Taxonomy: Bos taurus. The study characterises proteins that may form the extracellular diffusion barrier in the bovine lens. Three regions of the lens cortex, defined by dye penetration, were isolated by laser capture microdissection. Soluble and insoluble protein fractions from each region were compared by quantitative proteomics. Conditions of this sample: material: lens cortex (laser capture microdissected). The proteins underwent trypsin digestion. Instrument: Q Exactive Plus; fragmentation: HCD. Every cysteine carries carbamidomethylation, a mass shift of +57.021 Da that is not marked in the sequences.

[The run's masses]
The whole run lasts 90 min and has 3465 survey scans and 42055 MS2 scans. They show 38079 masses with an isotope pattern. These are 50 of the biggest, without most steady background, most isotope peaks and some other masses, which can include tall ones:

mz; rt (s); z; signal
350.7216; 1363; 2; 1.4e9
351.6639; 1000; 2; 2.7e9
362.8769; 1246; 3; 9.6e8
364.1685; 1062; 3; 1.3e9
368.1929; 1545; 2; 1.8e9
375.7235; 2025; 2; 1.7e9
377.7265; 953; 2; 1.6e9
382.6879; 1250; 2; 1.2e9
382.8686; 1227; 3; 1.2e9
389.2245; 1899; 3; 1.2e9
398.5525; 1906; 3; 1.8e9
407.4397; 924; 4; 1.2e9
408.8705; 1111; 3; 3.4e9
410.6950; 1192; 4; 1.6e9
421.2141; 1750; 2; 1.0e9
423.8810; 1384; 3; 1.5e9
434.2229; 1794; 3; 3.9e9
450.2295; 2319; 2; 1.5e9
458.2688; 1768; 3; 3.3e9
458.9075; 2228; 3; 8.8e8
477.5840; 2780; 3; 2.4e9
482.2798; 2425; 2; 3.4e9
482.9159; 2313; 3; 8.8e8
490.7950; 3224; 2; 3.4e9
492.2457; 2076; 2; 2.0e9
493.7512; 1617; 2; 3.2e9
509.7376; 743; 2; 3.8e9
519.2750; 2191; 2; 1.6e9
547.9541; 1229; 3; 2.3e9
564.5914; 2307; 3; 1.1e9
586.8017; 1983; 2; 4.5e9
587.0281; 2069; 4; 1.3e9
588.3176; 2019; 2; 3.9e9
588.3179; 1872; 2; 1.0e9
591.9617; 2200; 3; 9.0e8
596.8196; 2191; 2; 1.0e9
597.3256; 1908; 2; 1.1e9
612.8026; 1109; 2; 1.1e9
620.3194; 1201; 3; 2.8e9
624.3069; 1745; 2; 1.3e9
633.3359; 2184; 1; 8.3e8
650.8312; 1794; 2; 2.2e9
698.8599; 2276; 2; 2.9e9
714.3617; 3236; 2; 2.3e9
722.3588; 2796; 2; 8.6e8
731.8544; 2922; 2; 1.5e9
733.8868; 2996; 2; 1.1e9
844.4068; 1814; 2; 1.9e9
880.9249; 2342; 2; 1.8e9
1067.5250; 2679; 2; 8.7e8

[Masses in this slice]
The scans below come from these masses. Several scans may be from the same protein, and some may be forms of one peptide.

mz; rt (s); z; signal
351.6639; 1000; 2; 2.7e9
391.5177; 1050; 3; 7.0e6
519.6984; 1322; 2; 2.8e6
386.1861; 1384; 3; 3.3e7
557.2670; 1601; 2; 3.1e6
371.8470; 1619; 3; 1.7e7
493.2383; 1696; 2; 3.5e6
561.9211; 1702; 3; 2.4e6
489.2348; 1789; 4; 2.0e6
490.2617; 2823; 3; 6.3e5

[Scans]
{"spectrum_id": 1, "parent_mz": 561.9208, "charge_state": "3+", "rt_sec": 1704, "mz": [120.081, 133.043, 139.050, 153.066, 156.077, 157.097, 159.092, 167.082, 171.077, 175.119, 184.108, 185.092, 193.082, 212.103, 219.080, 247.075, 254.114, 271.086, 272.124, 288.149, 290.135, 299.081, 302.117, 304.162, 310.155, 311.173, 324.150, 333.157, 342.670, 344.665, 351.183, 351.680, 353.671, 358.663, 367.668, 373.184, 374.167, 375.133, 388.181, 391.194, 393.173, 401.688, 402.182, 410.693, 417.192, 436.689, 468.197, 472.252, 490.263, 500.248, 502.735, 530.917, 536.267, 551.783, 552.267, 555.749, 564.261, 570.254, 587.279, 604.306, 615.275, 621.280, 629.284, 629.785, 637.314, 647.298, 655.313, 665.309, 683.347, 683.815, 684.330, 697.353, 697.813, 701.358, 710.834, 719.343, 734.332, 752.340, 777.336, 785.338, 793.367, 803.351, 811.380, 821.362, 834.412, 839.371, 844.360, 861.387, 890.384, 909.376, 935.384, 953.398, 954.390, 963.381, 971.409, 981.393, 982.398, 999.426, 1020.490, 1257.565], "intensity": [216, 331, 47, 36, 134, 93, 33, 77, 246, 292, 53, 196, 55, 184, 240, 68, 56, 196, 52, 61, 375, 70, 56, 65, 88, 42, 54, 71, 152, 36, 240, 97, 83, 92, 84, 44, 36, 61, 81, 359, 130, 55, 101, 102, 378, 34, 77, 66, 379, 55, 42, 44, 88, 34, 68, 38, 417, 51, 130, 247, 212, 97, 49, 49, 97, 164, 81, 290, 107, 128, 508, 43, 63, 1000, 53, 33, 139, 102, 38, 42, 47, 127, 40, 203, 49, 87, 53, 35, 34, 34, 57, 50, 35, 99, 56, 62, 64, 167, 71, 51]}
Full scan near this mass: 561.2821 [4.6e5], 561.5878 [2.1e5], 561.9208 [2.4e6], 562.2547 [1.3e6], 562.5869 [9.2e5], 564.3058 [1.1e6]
Peptide call: DMQWHQRGAFHPSS, 65%
Ion assignments:
120.081,imm F
159.092,imm W
193.082,y2
219.080,a2
247.075,b2
272.124,y3-H2O
290.135,y3
375.133,b3
555.749,b9^2
629.284,b10^2
629.785,b10^2 isotope
655.313,y11^2
697.813,b11^2
710.834,y12-NH3^2
719.343,y12^2
1257.565,b10

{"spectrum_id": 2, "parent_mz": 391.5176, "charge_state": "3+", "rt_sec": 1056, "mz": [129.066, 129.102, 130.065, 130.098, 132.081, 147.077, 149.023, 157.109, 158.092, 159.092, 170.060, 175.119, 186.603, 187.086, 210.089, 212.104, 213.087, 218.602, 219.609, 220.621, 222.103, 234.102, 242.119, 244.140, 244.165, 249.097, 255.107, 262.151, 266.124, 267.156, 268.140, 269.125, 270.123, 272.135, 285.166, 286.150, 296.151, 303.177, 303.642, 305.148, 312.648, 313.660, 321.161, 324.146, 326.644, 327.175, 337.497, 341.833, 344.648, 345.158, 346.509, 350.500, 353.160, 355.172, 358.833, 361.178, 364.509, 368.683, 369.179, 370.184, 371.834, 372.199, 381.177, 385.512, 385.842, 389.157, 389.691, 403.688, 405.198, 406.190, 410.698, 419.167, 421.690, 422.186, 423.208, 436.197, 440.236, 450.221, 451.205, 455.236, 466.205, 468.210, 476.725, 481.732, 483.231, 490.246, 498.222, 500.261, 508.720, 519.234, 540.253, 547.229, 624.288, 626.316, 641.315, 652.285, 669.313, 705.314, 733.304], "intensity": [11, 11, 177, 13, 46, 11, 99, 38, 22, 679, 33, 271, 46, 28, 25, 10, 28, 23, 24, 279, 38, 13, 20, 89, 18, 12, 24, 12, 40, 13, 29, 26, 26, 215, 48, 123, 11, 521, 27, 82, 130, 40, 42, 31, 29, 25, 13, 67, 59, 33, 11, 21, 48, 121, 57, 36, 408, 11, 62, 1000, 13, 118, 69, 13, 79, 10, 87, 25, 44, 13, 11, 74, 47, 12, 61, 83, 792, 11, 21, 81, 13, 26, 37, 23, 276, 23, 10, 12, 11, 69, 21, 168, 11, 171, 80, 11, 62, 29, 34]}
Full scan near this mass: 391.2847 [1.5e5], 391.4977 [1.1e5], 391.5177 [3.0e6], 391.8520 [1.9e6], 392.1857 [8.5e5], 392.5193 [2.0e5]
Peptide call: RDM[Oxidation]QWHQR, 99%
Ion assignments:
157.109,y1-H2O
158.092,y1-NH3
159.092,imm W
175.119,y1
210.089,b3^2
220.621,y3^2
244.140,a2
255.107,b2-NH3
266.124,HQ internal
272.135,b2
285.166,y2-H2O
286.150,y2-NH3
296.151,WH-CO internal
303.177,y2
305.148,y4-NH3^2
313.660,y4^2
324.146,WH internal
355.172,b3-CH4SO
369.179,y5-NH3^2
370.184,parent-CH4SO^3
385.512,parent-H2O^3
385.842,parent-NH3^3
419.167,b3
423.208,y3-NH3
440.236,y3
451.205,y6^2
476.725,y7-CH4SO^2
483.231,b4-CH4SO
508.720,y7^2
519.234,a4
547.229,b4
626.316,y4
669.313,b5-CH4SO
705.314,a5
733.304,b5

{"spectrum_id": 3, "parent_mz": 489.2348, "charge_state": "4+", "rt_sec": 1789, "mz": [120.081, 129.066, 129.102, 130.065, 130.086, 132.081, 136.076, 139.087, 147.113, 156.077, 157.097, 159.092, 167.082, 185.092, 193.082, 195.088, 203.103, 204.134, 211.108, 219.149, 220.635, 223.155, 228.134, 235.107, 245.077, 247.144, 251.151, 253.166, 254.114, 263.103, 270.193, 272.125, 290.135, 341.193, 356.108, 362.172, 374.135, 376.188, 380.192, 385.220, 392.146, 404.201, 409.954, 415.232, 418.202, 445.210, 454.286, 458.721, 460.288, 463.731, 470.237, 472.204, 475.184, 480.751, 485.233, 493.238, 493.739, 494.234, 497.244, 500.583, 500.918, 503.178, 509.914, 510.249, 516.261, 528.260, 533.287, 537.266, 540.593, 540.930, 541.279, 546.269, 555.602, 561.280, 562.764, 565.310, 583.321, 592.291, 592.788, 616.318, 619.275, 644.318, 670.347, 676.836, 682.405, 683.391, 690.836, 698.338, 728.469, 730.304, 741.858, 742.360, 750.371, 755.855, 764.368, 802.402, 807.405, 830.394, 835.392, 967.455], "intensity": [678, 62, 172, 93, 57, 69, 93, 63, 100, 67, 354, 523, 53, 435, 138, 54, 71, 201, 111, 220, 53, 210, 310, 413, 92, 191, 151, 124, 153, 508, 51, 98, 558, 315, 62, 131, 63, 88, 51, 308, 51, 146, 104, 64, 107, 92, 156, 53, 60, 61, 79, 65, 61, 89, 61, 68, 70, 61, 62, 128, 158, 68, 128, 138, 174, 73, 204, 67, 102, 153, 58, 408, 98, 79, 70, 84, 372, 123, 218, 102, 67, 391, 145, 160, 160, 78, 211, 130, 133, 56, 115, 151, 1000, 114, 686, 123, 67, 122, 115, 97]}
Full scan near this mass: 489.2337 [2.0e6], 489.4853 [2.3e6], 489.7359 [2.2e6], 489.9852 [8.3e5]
Peptide call: IRDMQWHQ[Deamidated]RGAFHPSS, 95%
Ion assignments:
120.081,imm F
159.092,imm W
193.082,y2
253.166,b2-NH3
270.193,b2
272.125,y3-H2O
290.135,y3
385.220,b3
418.202,b9^3
485.233,y9-H2O^2
494.234,y9^2
509.914,b12^3
510.249,b12^3 isotope
516.261,b4
555.602,b13^3
562.764,y10^2
644.318,b5
690.836,b11^2
755.855,b12-NH3^2
764.368,b12^2
802.402,a6
830.394,b6
967.455,b7

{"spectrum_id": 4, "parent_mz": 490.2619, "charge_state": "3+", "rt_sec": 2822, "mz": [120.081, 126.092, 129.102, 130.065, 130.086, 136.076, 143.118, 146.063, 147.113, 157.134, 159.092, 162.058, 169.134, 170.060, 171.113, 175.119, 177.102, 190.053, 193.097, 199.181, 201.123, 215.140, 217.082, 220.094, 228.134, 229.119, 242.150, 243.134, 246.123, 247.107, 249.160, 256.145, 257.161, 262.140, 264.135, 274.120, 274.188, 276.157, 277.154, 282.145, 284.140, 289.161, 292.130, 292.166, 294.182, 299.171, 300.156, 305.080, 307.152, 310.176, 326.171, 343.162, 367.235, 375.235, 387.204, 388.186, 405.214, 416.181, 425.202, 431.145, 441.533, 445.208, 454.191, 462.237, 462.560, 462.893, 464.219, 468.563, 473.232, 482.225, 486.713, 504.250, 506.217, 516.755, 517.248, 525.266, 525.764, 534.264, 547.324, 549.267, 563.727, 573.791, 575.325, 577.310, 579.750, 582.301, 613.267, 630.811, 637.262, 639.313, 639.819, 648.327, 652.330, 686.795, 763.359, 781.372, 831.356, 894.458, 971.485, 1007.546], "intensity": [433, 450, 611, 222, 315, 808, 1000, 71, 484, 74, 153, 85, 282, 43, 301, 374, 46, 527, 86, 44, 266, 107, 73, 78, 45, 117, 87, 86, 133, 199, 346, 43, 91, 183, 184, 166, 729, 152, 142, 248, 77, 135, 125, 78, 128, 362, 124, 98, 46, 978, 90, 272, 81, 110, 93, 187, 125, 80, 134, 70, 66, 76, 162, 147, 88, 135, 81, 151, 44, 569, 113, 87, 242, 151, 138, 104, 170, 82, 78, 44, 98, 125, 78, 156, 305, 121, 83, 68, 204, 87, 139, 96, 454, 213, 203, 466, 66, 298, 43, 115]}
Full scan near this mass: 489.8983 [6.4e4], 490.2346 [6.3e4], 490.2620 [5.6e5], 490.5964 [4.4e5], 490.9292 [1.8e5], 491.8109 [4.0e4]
Peptide call: no peptide assigned

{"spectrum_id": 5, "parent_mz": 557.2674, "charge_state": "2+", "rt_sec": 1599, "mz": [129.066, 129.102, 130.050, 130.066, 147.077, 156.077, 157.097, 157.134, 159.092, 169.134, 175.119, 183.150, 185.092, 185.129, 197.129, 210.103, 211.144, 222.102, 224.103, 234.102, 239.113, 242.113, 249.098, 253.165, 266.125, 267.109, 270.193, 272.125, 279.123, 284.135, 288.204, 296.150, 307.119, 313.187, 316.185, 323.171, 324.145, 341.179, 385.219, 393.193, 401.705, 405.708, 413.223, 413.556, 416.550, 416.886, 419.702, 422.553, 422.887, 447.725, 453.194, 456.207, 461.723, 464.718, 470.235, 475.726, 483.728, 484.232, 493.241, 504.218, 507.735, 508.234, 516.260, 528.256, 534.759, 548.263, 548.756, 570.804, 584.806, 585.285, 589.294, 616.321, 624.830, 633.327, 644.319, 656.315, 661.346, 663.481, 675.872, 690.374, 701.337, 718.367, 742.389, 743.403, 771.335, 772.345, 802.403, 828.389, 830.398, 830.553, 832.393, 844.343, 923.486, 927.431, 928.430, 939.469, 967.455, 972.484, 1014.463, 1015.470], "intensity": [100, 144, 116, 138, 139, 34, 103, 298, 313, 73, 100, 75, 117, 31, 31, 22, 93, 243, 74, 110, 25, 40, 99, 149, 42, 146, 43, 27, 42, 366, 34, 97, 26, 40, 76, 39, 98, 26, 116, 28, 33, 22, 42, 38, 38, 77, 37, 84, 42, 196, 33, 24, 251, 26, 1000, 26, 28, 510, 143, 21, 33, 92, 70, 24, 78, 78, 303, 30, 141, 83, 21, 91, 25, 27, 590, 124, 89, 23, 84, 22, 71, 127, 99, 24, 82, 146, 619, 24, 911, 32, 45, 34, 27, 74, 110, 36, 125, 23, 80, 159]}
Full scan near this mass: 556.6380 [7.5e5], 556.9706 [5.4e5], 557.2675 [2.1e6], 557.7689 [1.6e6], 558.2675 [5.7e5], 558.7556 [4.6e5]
Against scan 3, the neutral mass is about 840.39 Da lighter. Shared peaks include scan 3's b2, b3, b4, b5, b6 and b7.
Peptide call: IRDMQWHQ, 99%
Ion assignments:
129.066,y1-H2O
130.050,y1-NH3
147.077,y1
159.092,imm W
253.165,b2-NH3
266.125,y2-H2O
267.109,y2-NH3
270.193,b2
284.135,y2
385.219,b3
484.232,b7^2
516.260,b4
548.263,parent-H2O^2
548.756,parent-NH3^2
616.321,a5
644.319,b5
802.403,a6
830.398,b6
844.343,y6
967.455,b7

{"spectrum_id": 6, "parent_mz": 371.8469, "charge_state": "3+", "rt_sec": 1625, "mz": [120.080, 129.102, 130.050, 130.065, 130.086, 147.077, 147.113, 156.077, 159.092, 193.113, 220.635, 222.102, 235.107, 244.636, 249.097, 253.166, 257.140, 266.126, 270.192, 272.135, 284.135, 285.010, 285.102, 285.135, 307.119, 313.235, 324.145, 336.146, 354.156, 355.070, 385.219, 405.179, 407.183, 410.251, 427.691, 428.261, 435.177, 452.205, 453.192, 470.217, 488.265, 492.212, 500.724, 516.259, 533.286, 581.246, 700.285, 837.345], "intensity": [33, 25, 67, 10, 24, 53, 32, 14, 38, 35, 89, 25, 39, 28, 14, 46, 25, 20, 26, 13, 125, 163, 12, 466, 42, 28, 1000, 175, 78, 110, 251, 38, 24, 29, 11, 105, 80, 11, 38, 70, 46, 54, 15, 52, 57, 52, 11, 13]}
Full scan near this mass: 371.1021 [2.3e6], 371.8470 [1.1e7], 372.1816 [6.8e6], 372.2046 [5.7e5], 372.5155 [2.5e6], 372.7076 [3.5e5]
Same neutral mass as scan 5, at another charge and at about the same time. The peaks in common include scan 5's b2, b3, b4, y1 and y2.
Peptide call: IRDMQWHQ, 99%
Ion assignments:
130.050,y1-NH3
147.077,y1
159.092,imm W
193.113,b3^2
253.166,b2-NH3
266.126,y2-H2O
270.192,b2
284.135,y2
385.219,b3
452.205,y3-H2O
453.192,y3-NH3
470.217,y3
488.265,a4
492.212,y7-NH3^2
500.724,y7^2
516.259,b4
581.246,y4-NH3

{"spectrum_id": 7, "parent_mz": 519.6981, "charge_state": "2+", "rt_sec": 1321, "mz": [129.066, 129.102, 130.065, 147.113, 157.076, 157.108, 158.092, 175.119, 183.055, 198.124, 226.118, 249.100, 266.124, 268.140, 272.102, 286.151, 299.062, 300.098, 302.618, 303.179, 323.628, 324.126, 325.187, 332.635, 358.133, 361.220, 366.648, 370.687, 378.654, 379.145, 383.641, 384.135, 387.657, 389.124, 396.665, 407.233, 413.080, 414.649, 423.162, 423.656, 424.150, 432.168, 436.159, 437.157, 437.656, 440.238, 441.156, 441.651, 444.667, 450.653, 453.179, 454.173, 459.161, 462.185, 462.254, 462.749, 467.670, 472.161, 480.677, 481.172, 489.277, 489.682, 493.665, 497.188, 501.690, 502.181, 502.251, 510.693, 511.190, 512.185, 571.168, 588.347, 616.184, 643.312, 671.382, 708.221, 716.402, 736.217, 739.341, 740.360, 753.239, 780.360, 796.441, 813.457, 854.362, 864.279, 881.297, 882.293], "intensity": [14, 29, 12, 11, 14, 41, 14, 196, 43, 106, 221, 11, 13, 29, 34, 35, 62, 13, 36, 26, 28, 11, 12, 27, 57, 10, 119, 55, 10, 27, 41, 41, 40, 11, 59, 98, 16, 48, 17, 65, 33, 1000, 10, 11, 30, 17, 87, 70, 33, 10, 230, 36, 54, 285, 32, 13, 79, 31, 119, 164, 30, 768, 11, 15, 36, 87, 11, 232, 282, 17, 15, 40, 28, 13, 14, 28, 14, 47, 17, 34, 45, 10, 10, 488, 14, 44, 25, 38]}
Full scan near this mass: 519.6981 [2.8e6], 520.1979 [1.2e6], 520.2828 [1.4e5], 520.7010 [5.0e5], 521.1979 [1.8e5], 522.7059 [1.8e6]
Peptide call: unidentified

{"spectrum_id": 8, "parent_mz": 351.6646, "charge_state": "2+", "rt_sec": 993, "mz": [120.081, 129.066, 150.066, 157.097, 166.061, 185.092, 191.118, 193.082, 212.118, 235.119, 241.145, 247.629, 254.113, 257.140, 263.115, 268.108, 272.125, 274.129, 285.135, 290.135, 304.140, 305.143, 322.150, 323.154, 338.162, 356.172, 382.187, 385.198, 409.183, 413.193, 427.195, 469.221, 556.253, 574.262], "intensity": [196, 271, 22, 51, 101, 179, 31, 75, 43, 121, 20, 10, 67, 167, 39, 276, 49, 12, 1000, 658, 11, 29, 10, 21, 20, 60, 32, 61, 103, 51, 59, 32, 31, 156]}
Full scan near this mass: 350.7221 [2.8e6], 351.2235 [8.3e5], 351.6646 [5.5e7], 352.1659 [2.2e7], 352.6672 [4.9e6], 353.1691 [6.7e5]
Peptide call: GAFHPSS, 99%
Ion assignments:
120.081,imm F
129.066,b2
157.097,PS-CO internal
185.092,PS internal
193.082,y2
235.119,HP internal
257.140,FH-CO internal
272.125,y3-H2O
285.135,FH internal
290.135,y3
304.140,HPS-H2O internal
322.150,HPS internal
323.154,y6^2
356.172,AFH internal
382.187,FHP internal
385.198,a4
409.183,y4-H2O
413.193,b4
427.195,y4
469.221,FHPS internal
556.253,y5-H2O
574.262,y5

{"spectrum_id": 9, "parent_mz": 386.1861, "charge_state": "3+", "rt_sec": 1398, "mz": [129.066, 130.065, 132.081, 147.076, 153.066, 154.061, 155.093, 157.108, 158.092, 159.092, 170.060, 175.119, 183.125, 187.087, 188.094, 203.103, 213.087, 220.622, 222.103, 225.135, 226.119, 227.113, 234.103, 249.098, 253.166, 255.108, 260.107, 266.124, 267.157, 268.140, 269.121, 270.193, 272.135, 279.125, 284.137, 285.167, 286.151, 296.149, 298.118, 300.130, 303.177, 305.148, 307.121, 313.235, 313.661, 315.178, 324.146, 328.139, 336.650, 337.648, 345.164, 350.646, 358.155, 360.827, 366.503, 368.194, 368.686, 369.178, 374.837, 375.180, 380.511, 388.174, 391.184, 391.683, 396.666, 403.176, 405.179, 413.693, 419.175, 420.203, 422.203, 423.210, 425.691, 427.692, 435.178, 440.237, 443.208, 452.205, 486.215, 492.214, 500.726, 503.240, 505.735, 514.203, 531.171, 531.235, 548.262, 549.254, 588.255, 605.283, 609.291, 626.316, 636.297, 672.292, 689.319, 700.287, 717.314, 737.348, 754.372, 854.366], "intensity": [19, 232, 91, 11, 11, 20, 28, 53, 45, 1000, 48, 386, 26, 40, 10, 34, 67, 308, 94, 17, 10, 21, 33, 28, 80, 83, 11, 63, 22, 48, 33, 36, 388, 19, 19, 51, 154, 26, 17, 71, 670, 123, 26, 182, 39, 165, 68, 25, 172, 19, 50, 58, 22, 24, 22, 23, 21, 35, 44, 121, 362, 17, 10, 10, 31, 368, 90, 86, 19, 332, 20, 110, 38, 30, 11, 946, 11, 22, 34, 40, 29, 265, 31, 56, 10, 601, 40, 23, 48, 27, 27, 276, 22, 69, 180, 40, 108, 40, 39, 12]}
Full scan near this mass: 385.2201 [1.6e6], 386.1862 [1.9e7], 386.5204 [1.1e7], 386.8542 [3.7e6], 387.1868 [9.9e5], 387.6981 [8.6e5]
Against scan 2, the neutral mass is about 15.99 Da lighter. The peaks in common include scan 2's b2, y1, y2, y3, y3^2, y4 and y4^2. Shifted by that mass, divided by the ion's charge: scan 2's b3 to 403.176, b4 to 531.235, b5 to 717.314, y6^2 to 443.208, y7^2 to 500.726.
Peptide call: RDMQWHQR, 99%
Ion assignments:
157.108,y1-H2O
158.092,y1-NH3
159.092,imm W
175.119,y1
220.622,y3^2
255.108,b2-NH3
260.107,MQ internal
266.124,b4^2
272.135,b2
285.167,y2-H2O
286.151,y2-NH3
296.149,WH-CO internal
303.177,y2
305.148,y4-NH3^2
313.661,y4^2
324.146,WH internal
350.646,b5-NH3^2
369.178,y5-NH3^2
375.180,a3
380.511,parent-NH3^3
403.176,b3
419.175,b6-NH3^2
423.210,y3-NH3
427.692,b6^2
440.237,y3
443.208,y6^2
452.205,QWH internal
492.214,y7-NH3^2
500.726,y7^2
503.240,a4
514.203,b4-NH3
531.235,b4
609.291,y4-NH3
626.316,y4
689.319,a5
700.287,b5-NH3
717.314,b5
737.348,y5-NH3
754.372,y5
854.366,b6

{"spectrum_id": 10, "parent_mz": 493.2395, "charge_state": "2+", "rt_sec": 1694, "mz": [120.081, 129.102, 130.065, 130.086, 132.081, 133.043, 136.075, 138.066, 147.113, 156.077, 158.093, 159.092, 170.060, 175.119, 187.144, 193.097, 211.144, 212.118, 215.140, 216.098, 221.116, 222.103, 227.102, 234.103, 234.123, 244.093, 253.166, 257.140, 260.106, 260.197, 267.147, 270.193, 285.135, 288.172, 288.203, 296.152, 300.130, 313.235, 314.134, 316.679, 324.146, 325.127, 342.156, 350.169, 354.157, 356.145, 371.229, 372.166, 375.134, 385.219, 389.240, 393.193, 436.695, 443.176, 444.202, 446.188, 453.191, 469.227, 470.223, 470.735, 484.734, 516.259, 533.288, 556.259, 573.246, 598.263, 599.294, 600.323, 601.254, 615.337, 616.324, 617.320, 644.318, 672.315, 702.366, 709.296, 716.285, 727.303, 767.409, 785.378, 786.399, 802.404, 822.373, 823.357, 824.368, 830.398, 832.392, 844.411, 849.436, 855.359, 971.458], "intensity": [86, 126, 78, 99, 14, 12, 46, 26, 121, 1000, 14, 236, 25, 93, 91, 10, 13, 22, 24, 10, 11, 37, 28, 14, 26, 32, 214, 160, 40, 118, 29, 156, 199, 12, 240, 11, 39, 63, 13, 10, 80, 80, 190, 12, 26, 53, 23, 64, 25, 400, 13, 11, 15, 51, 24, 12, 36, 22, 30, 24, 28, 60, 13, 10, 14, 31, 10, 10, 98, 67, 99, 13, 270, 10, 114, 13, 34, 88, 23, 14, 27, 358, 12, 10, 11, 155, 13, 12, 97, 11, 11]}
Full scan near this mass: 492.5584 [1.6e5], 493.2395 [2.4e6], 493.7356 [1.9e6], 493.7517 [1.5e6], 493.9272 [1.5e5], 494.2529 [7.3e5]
Relative to scan 6, this peptide measures about 128.05 Da lighter. Recurring here: that scan's b2, b3 and b4. Shifted by that mass, divided by the ion's charge: that scan's y2 to 156.077 (y1 here), y3 to 342.156 (y2 here), y7^2 to 436.695 (y6^2 here).
Peptide call: IRDMQWH, 99%
Ion assignments:
138.066,y1-H2O
156.077,y1
159.092,imm W
253.166,b2-NH3
260.106,MQ internal
270.193,b2
324.146,y2-H2O
342.156,y2
375.134,DMQ internal
385.219,b3
436.695,y6^2
446.188,MQW internal
453.191,y3-NH3
516.259,b4
601.254,y4
616.324,a5
644.318,b5
716.285,y5
802.404,a6
830.398,b6
855.359,y6-NH3

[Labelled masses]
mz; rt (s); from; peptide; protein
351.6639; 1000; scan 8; GAFHPSS; CRYBB2
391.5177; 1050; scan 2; RDM[Oxidation]QWHQR; CRYBB2
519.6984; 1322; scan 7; unassigned; -
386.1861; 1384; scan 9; RDMQWHQR; CRYBB2
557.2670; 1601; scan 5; IRDMQWHQ; CRYBB2
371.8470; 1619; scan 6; IRDMQWHQ; CRYBB2
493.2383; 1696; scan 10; IRDMQWH; CRYBB2
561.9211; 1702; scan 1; DMQWHQRGAFHPSS (uncertain); CRYBB2, if the peptide is right
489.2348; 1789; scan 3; IRDMQWHQ[Deamidated]RGAFHPSS; CRYBB2
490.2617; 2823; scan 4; unassigned; -

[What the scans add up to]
- Scans 2, 3, 5, 6, 8, 9 and 10: 5 peptides of Beta-crystallin B2 (CRYBB2, P02522). These scans cover residues 190-205 of its 205 residues. Scan 1 may belong here too.